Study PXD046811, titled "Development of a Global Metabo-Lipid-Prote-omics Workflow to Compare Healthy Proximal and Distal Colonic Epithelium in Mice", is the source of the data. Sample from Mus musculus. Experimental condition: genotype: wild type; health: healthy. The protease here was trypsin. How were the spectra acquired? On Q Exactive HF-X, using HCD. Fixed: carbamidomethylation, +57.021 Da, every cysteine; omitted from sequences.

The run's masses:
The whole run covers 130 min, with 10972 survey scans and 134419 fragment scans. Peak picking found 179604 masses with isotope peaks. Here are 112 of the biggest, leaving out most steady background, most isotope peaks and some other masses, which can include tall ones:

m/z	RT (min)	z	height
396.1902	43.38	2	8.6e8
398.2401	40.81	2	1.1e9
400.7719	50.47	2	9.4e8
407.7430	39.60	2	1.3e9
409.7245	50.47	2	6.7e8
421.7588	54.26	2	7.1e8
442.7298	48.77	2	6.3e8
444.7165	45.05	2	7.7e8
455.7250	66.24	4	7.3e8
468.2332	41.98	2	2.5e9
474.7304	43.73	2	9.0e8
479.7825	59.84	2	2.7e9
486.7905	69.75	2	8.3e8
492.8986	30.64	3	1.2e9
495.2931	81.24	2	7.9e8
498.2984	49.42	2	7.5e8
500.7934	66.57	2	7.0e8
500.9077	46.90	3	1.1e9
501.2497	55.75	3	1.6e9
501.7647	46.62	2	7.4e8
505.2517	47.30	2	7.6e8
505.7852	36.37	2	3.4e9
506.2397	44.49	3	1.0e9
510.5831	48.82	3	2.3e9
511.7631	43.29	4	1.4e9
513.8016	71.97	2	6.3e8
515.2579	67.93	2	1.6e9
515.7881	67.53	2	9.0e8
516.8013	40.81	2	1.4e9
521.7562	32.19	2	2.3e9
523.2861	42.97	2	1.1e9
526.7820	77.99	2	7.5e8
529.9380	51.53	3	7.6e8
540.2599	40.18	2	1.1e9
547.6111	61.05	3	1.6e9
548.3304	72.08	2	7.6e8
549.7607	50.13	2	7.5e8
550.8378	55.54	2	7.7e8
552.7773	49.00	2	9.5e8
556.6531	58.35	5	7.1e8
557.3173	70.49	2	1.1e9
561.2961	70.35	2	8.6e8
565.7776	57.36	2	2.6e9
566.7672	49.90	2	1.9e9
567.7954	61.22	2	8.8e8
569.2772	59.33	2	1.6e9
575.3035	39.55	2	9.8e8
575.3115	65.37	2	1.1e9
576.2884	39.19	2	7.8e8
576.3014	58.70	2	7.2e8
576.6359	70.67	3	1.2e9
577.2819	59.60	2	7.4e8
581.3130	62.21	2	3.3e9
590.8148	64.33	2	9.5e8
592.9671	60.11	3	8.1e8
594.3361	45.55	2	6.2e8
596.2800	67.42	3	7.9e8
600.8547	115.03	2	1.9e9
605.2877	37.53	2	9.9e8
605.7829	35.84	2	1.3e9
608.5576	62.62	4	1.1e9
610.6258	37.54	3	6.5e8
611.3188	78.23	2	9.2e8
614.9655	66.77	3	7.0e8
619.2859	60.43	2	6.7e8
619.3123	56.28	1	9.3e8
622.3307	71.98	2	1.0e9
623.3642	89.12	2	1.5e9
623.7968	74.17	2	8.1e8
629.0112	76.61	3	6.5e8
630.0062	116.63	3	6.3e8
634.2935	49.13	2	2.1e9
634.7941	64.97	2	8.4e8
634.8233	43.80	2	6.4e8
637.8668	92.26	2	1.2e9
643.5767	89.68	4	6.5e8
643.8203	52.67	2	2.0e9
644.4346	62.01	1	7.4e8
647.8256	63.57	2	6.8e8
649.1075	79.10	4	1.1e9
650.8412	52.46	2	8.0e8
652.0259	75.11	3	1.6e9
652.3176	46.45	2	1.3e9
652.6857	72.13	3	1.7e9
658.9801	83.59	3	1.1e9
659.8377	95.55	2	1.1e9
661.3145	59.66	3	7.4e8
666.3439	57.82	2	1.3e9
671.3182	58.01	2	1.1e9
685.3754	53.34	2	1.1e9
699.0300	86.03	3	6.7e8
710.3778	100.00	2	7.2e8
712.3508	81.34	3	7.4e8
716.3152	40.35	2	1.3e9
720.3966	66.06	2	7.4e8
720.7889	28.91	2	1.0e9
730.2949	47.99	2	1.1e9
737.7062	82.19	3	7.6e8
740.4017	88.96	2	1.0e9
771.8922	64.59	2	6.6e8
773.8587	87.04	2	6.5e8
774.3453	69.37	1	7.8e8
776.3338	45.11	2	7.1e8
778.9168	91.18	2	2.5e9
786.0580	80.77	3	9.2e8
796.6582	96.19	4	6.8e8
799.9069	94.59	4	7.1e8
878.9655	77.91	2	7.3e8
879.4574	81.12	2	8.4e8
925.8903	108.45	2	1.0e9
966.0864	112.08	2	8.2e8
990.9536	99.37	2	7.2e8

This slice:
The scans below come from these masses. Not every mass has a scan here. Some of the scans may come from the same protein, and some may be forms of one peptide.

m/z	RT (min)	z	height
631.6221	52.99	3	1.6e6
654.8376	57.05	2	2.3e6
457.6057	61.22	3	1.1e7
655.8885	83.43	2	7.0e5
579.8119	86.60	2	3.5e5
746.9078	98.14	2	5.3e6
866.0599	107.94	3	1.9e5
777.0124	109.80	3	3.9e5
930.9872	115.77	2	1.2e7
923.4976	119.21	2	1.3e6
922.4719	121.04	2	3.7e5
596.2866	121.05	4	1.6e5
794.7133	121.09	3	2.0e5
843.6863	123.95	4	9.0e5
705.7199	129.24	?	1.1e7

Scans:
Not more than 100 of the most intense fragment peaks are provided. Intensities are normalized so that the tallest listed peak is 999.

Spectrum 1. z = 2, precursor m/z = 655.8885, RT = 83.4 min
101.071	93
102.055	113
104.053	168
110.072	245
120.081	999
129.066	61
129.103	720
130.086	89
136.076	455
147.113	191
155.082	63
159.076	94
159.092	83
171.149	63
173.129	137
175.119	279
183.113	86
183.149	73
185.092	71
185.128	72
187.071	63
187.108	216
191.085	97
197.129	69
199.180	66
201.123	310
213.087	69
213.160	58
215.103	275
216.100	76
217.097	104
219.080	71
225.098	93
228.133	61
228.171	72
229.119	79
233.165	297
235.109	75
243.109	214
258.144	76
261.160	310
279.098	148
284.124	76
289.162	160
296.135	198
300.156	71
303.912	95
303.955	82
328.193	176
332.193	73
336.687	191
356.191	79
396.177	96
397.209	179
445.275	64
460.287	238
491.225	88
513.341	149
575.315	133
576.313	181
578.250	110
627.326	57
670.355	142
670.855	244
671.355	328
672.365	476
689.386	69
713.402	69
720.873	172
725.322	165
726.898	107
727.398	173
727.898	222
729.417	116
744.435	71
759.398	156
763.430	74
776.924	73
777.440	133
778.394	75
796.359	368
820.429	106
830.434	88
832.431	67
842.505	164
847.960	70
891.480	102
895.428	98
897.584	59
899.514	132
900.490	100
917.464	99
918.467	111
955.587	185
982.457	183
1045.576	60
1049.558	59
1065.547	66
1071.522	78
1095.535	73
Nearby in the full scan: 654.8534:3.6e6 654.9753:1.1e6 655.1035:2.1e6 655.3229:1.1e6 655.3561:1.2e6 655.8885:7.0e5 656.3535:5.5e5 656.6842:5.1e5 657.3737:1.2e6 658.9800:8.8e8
Peak annotations:
101.071 a2+
102.055 imm. E
129.066 b2+
129.103 y1-H2O+
130.086 y1-NH3+
147.113 y1+
225.098 b3-H2O+
243.109 b3+
356.191 b4+
513.341 y5+
729.417 y7+
842.505 y8+
955.587 y9+
Peptide candidates:
1. AGNILLSEPGLVK (90%)
Probably co-isolated: KVTSVVFHPSQELVFSASPDATIR/4 at m/z 654.60, with y1+ 175.119, b2+ 228.171, y4+ 460.287, y5+ 575.315, y6+ 672.365, y7+ 759.398, y8+ 830.434, y9+ 917.464

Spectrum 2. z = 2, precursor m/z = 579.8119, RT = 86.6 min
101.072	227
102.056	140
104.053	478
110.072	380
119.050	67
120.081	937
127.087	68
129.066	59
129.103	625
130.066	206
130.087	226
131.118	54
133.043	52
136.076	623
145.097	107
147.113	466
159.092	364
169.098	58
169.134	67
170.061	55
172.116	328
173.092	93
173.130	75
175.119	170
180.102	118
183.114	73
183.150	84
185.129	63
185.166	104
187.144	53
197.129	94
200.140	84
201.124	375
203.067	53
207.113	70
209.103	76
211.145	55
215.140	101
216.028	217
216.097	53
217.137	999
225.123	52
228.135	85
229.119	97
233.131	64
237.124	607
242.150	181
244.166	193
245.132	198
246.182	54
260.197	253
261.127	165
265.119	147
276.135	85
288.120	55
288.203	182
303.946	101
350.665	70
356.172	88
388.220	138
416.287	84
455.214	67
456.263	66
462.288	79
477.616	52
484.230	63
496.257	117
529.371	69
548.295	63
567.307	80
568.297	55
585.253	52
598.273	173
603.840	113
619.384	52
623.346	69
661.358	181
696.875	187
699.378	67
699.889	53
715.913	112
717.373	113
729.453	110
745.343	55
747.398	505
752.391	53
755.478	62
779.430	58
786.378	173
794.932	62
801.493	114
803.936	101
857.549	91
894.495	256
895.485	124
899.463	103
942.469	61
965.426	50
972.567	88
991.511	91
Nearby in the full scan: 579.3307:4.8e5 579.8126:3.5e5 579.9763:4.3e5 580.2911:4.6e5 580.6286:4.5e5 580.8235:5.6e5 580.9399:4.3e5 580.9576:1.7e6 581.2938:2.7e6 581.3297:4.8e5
Peak annotations:
101.072 imm. Q
120.081 imm. F
129.103 y1-H2O+
130.087 y1-NH3+
136.076 imm. Y
147.113 y1+
237.124 a2+
244.166 y2+
265.119 b2+
619.384 y5+
Peptide candidates:
1. TYFQVYLPK (95%)

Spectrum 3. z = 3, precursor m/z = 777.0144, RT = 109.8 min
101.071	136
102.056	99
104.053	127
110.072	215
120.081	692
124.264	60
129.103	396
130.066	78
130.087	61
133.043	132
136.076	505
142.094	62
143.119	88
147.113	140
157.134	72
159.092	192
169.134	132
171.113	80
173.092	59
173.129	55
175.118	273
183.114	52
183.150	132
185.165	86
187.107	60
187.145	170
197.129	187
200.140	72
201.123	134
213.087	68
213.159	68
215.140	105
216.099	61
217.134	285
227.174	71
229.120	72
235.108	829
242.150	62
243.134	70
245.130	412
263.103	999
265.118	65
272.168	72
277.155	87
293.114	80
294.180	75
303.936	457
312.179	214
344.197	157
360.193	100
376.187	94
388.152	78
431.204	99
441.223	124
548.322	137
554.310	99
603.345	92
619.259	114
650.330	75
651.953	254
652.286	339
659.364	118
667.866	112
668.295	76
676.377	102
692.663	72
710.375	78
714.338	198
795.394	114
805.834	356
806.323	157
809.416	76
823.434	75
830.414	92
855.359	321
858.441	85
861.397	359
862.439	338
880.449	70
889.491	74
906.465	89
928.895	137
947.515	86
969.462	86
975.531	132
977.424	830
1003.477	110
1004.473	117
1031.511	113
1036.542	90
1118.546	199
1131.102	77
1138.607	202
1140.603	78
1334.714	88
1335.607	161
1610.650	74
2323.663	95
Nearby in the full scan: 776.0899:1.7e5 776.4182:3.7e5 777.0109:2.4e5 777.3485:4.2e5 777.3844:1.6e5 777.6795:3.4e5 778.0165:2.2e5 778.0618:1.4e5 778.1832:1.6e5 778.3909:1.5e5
Peak annotations:
102.056 imm. E
110.072 imm. H
120.081 imm. F
133.043 imm. C(cam)
143.119 int. GI-CO
171.113 int. GI
175.118 y1+
215.140 int. LE-CO
217.134 int. PF-CO
235.108 a2+
243.134 int. LE
245.130 int. PF
263.103 b2+
312.179 y2+
344.197 int. PFV
376.187 b3+
431.204 y6++
441.223 y3+
554.310 y4+
619.259 int. PFVCD
651.953 y16+++
652.286 y16+++ 13C
668.295 y11++
714.338 y5+
805.834 y13++
855.359 y14++
861.397 y6+
928.895 y15++
977.424 y16++
1031.511 y8+
1118.546 y9+
1335.607 y11+
1610.650 y13+
Peptide candidates:
1. DFLPFVCDGCSGIFCLEHR (99%)

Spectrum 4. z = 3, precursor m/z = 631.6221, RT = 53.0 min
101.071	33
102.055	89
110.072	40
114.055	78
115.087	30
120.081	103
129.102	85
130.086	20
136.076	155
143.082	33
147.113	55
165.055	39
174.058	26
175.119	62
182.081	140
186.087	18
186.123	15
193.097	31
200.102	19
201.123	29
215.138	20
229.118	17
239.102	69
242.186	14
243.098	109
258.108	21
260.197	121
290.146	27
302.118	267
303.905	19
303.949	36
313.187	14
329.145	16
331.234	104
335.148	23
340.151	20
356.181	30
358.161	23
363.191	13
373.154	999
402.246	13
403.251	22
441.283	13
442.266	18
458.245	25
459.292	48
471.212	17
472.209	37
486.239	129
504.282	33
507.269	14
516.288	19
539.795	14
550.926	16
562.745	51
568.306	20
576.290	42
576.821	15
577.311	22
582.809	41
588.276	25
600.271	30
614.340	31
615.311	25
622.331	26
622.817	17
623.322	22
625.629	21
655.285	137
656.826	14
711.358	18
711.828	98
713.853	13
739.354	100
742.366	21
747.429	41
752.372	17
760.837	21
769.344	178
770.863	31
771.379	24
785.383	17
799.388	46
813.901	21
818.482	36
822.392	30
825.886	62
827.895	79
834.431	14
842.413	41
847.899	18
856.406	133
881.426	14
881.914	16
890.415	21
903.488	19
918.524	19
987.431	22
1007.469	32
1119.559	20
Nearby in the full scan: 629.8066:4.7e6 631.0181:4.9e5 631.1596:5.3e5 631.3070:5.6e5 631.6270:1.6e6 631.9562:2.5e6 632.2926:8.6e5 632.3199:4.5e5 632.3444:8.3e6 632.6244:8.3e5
Peak annotations:
101.071 imm. Q
102.055 imm. E
110.072 imm. H
114.055 b1+
175.119 y1+
243.098 b2+
335.148 y2+
340.151 int. ELD-H2O
356.181 b3+
358.161 int. ELD
471.212 b4+
472.209 y3+
550.926 y13+++
562.745 y8++
600.271 y4+
625.629 precursor-H2O+++
655.285 y10++
711.828 y11++
760.837 y12-NH3++
769.344 y12++
770.863 b13-H2O++
825.886 y13++
890.415 y14++
987.431 y7+
Peptide candidates:
1. [+42.0106]-AELDIGQHCQVQHCR (99%)

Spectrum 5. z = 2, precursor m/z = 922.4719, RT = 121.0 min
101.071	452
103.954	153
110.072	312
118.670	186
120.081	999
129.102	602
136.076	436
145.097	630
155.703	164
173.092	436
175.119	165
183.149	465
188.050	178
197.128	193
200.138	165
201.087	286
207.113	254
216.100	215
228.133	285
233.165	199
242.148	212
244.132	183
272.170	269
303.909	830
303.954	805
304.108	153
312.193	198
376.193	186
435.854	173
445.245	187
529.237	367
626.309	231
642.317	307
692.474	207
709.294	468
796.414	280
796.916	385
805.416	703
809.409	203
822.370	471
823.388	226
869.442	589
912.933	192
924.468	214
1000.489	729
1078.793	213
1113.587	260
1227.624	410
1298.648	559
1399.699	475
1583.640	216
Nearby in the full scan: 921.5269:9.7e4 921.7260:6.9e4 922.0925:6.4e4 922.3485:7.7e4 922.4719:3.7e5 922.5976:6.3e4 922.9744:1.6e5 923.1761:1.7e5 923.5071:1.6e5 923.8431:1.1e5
Peak annotations:
120.081 imm. F
175.119 y1+
207.113 a2+
312.193 int. PLT
445.245 b4+
529.237 y5+
642.317 y6+
796.414 y15-H2O++
796.916 y15-NH3++
805.416 y15++
869.442 y8+
1000.489 y9+
1113.587 y10+
1227.624 y11+
1298.648 y12+
1399.699 y13+
Peptide candidates:
1. FSPLTANLMNLLAEN[-17.0265]GR (70%)

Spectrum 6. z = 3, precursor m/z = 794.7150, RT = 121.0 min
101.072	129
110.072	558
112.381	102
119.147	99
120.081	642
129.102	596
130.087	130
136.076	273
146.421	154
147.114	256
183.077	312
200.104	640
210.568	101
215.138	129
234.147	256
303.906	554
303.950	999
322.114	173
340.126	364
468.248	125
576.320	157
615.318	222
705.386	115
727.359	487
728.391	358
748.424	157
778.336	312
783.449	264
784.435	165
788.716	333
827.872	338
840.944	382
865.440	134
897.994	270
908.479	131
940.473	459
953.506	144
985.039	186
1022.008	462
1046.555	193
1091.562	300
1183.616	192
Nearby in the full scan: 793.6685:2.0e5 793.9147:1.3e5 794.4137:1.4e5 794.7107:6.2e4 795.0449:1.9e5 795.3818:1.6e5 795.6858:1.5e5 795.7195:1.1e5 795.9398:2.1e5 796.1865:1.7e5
Peak annotations:
101.072 imm. Q
110.072 imm. H
120.081 imm. F
129.102 y1-H2O+
130.087 y1-NH3+
136.076 imm. Y
147.114 y1+
234.147 y2+
322.114 b3-H2O+
340.126 b3+
468.248 y4+
615.318 y5+
727.359 y17+++
728.391 y6+
778.336 b12++
788.716 precursor-H2O+++
827.872 b13++
940.473 y15++
1022.008 y16++
Peptide candidates:
1. SDHYFMDRDFLQVIFSFSK (90%)

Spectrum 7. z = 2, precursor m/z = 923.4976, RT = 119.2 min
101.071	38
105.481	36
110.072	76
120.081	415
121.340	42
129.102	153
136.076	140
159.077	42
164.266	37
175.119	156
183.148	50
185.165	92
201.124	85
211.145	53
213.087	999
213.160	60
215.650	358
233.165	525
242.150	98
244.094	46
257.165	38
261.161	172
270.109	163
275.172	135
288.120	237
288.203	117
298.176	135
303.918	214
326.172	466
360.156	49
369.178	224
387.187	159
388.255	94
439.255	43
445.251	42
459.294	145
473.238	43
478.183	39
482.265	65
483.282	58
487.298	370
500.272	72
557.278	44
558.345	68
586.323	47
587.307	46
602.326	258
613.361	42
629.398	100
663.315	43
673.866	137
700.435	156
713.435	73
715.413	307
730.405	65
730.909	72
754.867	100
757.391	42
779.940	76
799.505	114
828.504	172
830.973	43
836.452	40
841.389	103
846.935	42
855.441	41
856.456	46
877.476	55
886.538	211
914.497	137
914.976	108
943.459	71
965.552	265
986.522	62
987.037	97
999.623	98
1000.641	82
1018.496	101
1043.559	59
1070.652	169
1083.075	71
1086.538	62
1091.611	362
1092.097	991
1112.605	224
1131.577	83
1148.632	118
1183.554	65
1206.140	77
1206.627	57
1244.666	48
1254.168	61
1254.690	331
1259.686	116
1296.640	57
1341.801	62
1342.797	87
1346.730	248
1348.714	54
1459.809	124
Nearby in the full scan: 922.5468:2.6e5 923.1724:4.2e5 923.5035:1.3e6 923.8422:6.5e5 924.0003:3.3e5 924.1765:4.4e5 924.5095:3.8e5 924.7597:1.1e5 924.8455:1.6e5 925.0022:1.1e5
Peak annotations:
110.072 imm. H
120.081 imm. F
159.077 a2+
175.119 y1+
244.094 int. N[+0.9840]GA
270.109 b3-H2O+
288.120 b3+
288.203 y2+
369.178 b4-H2O+
387.187 b4+
482.265 b5-H2O+
483.282 y9++
487.298 y5+
500.272 b5+
587.307 b6+
602.326 y6+
673.866 y12++
715.413 y7+
730.405 y13++
730.909 y13++ 13C
779.940 y14++
828.504 y8+
836.452 b16++
914.497 precursor-H2O++
914.976 precursor-NH3++
965.552 y9+
1018.496 b9+
1112.605 y10+
1131.577 b10+
1244.666 b11+
1259.686 y11+
1346.730 y12+
1459.809 y13+
Peptide candidates:
1. DATVLSFFHILN[+0.9840]GAALR (99%)

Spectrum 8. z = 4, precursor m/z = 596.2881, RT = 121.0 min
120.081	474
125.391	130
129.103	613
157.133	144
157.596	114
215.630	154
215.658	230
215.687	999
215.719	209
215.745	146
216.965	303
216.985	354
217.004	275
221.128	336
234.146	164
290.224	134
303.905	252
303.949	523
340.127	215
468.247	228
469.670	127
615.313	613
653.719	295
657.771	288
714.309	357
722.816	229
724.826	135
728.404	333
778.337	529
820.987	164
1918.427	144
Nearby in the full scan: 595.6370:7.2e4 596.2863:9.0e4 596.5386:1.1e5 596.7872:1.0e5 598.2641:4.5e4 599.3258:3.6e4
Same neutral mass as scan 6, at another charge and at about the same time. Shared peaks include that scan's b3+, b12++, y2+, y4+, y5+ and y6+.
Peak annotations:
120.081 imm. F
129.103 y1-H2O+
234.146 y2+
340.127 b3+
468.247 y4+
615.313 y5+
657.771 b10++
714.309 b11++
728.404 y6+
778.337 b12++
Peptide candidates:
1. SDHYFMDRDFLQVIFSFSK (90%)

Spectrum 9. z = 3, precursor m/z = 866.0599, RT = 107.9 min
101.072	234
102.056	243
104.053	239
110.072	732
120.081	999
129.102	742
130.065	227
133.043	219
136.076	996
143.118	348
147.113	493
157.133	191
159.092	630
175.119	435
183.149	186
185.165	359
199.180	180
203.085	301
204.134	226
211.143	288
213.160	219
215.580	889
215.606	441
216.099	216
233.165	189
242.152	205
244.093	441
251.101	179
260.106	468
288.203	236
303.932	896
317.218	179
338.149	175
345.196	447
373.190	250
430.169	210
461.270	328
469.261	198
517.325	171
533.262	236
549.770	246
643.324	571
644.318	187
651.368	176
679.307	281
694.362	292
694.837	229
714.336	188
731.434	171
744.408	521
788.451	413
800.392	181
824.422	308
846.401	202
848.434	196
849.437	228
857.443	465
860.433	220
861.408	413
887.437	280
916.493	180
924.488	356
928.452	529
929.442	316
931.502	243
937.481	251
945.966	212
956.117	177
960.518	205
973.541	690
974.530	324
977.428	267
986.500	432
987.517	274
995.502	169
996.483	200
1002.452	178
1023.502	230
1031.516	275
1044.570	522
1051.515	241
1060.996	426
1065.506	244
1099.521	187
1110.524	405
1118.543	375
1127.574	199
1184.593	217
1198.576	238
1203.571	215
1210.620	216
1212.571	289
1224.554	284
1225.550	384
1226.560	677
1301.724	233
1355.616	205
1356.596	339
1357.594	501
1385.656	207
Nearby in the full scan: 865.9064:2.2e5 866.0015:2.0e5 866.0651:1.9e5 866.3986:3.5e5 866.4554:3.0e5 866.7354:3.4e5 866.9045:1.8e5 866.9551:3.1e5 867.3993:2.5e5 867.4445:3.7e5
Compared with scan 3, the neutral mass is about 267.14 Da heavier. Recurring here: scan 3's y1+, y5+, y6+, y8+, y9+ and y16++. Moved by the same mass: that scan's b3+ to 643.324 (b5+ here).
Peak annotations:
101.072 imm. Q
102.056 imm. E
110.072 imm. H
120.081 imm. F
133.043 imm. C(cam)
175.119 y1+
643.324 b5+
714.336 y5+
861.408 y6+
887.437 b7+
977.428 y16++
986.500 b8+
1031.516 y8+
1118.543 y9+
Peptide candidates:
1. [-17.0265]-QRDFLPFVCDGCSGIFCLEHR (90%)

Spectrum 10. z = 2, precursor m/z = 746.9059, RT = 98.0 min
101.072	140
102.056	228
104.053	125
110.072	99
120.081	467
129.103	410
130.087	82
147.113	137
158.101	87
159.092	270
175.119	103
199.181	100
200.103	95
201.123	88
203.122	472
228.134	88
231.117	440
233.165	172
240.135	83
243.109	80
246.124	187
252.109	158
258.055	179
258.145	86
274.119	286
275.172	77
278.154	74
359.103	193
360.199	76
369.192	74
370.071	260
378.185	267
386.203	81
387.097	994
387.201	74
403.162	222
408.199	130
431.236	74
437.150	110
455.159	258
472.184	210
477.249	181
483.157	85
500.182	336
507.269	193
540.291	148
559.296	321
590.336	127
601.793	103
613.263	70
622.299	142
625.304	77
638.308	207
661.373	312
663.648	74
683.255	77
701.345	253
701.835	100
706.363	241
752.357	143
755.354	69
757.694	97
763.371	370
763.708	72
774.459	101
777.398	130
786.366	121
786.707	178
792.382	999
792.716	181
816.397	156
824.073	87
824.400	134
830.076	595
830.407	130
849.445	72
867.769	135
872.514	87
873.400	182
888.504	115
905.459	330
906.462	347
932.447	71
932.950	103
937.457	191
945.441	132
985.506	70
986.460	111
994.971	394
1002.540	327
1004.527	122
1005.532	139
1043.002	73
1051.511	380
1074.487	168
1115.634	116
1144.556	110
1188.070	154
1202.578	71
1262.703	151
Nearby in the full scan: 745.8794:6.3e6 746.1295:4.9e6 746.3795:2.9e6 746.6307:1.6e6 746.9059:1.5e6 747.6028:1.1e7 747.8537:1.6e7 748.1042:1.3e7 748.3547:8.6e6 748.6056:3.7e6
Peak annotations:
101.072 imm. Q
104.053 imm. M
120.081 imm. F
129.103 y1-H2O+
130.087 y1-NH3+
147.113 y1+
203.122 a2+
231.117 b2+
278.154 y2+
378.185 b3+
477.249 y4+
590.336 y5+
661.373 y6+
701.345 b6-H2O+
774.459 y7+
888.504 y8+
985.506 y9-NH3+
1002.540 y9+
1115.634 y10+
1262.703 y11+
Peptide candidates:
1. MVFINNIALAQMK (99%)
Probably co-isolated: NHGVVMPDANKENTLNQLVGAAFGAAGQR/4 at m/z 745.63, with y1+ 175.119, b2+ 252.109, y3+ 360.199, b4+ 408.199, y4+ 431.236, b5+ 507.269, y6+ 559.296, b6+ 638.308, y7+ 706.363, y8+ 777.398, y10+ 905.459, y11+ 1004.527

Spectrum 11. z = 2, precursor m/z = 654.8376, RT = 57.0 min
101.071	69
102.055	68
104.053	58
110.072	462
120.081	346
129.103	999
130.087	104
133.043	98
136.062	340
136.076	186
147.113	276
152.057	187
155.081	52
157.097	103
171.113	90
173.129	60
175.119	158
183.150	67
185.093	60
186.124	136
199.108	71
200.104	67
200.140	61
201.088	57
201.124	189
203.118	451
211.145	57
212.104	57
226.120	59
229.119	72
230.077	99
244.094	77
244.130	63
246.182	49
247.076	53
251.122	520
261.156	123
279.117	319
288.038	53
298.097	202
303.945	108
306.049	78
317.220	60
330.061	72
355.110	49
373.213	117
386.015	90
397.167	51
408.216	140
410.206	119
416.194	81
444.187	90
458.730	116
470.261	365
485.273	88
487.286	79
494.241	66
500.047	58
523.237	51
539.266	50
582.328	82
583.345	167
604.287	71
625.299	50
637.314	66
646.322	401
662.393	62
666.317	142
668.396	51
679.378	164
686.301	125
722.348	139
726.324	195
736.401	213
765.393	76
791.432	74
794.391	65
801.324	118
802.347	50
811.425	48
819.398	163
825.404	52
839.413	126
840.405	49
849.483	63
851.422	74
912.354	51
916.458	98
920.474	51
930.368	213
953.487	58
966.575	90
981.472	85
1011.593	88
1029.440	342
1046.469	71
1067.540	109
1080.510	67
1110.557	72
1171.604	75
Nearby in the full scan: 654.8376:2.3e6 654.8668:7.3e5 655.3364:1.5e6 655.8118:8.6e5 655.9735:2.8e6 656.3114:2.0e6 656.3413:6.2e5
Peak annotations:
102.055 imm. E
110.072 imm. H
129.103 y1-H2O+
130.087 y1-NH3+
133.043 imm. C(cam)
147.113 y1+
298.097 b2+
373.213 y3+
397.167 b3+
470.261 y4+
583.345 y5+
646.322 precursor-NH3++
726.324 b6+
839.413 b7+
1171.604 y10+
Peptide candidates:
1. HCVTLDLPPEK (99%)
Probably co-isolated: QAGGFLGPPPPSGK/2 at m/z 655.35, with b2+ 200.104, y5+ 485.273, y6+ 582.328, y7+ 679.378, y8+ 736.401, y9+ 849.483

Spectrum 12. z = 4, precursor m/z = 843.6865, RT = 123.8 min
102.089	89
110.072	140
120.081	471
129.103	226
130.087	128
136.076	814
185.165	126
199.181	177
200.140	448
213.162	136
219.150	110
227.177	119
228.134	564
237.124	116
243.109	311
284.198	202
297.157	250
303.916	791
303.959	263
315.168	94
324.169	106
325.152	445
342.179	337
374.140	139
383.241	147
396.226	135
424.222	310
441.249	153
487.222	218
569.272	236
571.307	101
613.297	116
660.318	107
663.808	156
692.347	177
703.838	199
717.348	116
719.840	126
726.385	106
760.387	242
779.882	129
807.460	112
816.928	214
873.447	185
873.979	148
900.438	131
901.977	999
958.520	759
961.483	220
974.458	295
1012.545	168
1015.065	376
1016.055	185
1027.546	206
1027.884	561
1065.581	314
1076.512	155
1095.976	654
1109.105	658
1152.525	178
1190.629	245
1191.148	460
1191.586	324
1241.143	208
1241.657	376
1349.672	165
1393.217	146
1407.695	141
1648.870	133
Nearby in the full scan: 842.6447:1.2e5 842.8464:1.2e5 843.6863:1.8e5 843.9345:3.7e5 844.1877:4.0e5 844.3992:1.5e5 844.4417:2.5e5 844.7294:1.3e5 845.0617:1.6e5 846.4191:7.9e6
Peak annotations:
110.072 imm. H
120.081 imm. F
129.103 y1-H2O+
130.087 y1-NH3+
136.076 imm. Y
199.181 int. LI-CO
227.177 int. LI
243.109 b2+
284.198 int. LIG
324.169 b3-H2O+
325.152 b3-NH3+
342.179 b3+
383.241 y3+
424.222 b4-NH3+
441.249 b4+
660.318 y11++
703.838 y12++
760.387 y13++
816.928 y14++
901.977 y16++
958.520 y17++
961.483 y8+
974.458 b9-H2O+
1015.065 y18++
1065.581 y19++
1076.512 y9+
1109.105 y20++
1190.629 y21++
1241.143 y22++
Peptide candidates:
1. QNVVFSSETYSTLIGLLLSKDDFTQAMHVK (99%)

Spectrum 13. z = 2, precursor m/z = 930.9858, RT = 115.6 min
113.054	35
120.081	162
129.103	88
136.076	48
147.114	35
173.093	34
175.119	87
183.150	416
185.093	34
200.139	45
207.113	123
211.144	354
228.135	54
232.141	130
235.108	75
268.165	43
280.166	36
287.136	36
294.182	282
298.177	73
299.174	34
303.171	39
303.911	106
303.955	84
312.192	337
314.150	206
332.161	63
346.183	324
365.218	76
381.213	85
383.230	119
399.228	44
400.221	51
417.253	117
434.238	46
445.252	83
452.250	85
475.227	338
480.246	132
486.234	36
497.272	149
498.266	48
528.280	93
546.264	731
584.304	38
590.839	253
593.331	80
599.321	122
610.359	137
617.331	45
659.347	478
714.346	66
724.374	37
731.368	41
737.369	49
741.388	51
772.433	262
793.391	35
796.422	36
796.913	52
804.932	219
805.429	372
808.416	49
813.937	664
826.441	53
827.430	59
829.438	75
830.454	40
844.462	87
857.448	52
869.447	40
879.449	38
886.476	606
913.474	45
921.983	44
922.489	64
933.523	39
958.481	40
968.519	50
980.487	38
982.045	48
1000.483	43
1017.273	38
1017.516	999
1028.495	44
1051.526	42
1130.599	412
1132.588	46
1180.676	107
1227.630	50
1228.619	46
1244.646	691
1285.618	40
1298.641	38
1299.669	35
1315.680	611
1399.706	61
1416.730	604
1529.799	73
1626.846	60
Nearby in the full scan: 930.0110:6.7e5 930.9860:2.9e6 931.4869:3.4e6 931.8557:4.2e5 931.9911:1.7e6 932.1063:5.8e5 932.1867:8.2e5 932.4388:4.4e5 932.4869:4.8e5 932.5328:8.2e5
Peak annotations:
120.081 imm. F
173.093 int. TA
175.119 y1+
183.150 int. PL-CO
185.093 int. SP
200.139 int. NL-CO
207.113 a2+
211.144 int. PL
228.135 int. NL
232.141 y2+
235.108 b2+
280.166 int. SPL-H2O
287.136 int. TAN
294.182 int. PLT-H2O
298.177 int. SPL
299.174 int. ANL
312.192 int. PLT
314.150 b3-H2O+
332.161 b3+
346.183 y3+
383.230 int. PLTA
400.221 int. LTAN
475.227 y4+
497.272 int. PLTAN
528.280 b5-H2O+
546.264 y5+
599.321 b6-H2O+
610.359 int. PLTANL
617.331 b6+
659.347 y6+
714.346 b7-NH3+
731.368 b7+
772.433 y7+
804.932 y15-H2O++
805.429 y15-NH3++
813.937 y15++
826.441 b8-H2O+
827.430 b8-NH3+
844.462 b8+
857.448 y16++
869.447 y8-NH3+
886.476 y8+
921.983 precursor-H2O++
922.489 precursor-H2O++ 13C
1000.483 y9-NH3+
1017.516 y9+
1130.599 y10+
1244.646 y11+
1315.680 y12+
1399.706 y13-NH3+
1416.730 y13+
Peptide candidates:
1. FSPLTANLMNLLAENGR (99%)
Probably co-isolated: EKLCYVALDFENEMATAASSSSLEK/3 at m/z 931.77, with y1+ 147.114, y7+ 737.369, b6+ 793.391, y9+ 879.449, y10+ 980.487, y11+ 1051.526

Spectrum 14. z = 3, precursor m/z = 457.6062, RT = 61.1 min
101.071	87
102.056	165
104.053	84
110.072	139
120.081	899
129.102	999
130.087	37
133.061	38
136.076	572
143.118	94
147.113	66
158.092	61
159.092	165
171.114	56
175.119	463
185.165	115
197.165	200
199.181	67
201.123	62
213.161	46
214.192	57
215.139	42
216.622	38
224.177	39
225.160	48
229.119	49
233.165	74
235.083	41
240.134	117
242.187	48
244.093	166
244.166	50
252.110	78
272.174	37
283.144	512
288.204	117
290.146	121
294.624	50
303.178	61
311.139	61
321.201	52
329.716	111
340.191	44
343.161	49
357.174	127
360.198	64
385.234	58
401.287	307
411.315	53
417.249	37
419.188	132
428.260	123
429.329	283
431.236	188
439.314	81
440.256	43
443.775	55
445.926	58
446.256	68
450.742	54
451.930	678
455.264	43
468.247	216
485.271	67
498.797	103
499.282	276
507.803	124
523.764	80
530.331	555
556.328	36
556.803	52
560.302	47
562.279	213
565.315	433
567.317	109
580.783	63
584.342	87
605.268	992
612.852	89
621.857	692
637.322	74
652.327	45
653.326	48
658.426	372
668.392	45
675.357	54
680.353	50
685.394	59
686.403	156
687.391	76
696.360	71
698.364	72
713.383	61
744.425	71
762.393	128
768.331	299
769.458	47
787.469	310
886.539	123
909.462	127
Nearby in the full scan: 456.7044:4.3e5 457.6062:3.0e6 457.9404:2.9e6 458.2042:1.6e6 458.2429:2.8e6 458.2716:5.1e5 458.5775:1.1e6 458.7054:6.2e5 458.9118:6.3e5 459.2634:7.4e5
Peak annotations:
101.071 imm. Q
102.056 imm. E
158.092 y1-NH3+
175.119 y1+
214.192 a2+
224.177 b2-H2O+
225.160 b2-NH3+
242.187 b2+
288.204 y2+
321.201 y5-NH3++
329.716 y5++
340.191 b3-NH3+
343.161 int. DQV
385.234 y6-H2O++
401.287 y3+
443.775 y7++
451.930 precursor-NH3+++
468.247 b4-NH3+
485.271 b4+
498.797 y8-H2O++
507.803 y8++
530.331 y4+
556.803 y9-NH3++
565.315 y9++
567.317 b5-NH3+
584.342 b5+
612.852 y10-H2O++
621.857 y10++
658.426 y5+
685.394 a6+
696.360 b6-NH3+
713.383 b6+
769.458 y6-H2O+
787.469 y6+
886.539 y7+
Peptide candidates:
1. KLDQVEKELLR (99%)
Probably co-isolated: VLNHFSIMQQR/3 at m/z 458.24, with b2+ 213.161, y2+ 303.178, y3+ 431.236, y4+ 562.279, y5+ 675.357, b6+ 698.364, y6+ 762.393, y7+ 909.462

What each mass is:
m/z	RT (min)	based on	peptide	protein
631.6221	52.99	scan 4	[+42.0106]-AELDIGQHCQVQHCR	Zfand1
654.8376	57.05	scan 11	HCVTLDLPPEK	Lrpprc
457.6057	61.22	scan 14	KLDQVEKELLR	Atp5po
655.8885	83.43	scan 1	AGNILLSEPGLVK	Taok2
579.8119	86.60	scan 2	TYFQVYLPK	Zfand1
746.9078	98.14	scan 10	MVFINNIALAQMK	Lrpprc
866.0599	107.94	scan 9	[-17.0265]-QRDFLPFVCDGCSGIFCLEHR	Zfand1
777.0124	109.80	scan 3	DFLPFVCDGCSGIFCLEHR	Zfand1
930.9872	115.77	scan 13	FSPLTANLMNLLAENGR	Atp5po
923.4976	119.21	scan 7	DATVLSFFHILN[+0.9840]GAALR	Lrpprc
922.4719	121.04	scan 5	FSPLTANLMNLLAEN[-17.0265]GR (uncertain)	Atp5po, if the peptide is right
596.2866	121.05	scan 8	SDHYFMDRDFLQVIFSFSK	Lrpprc
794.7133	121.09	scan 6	SDHYFMDRDFLQVIFSFSK	Lrpprc
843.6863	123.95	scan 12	QNVVFSSETYSTLIGLLLSKDDFTQAMHVK	Lrpprc
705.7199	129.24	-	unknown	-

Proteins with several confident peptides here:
- Scans 2, 3, 4 and 9: 4 peptides of AN1-type zinc finger protein 1 (Zfand1, Q8BFR6). These scans cover residues 2-37 and 164-172 of its 268 residues.
- Scans 6, 7, 8, 10, 11 and 12: 5 peptides of Leucine-rich PPR motif-containing protein, mitochondrial (Lrpprc, Q6PB66). These scans cover residues 295-313, 378-388, 782-798, 1060-1089 and 1175-1187 of its 1392 residues.
- Scans 13 and 14: 2 peptides of ATP synthase peripheral stalk subunit OSCP, mitochondrial (Atp5po, Q9DB20). These scans cover residues 54-64 and 101-117 of its 213 residues. Scan 5 may belong here too.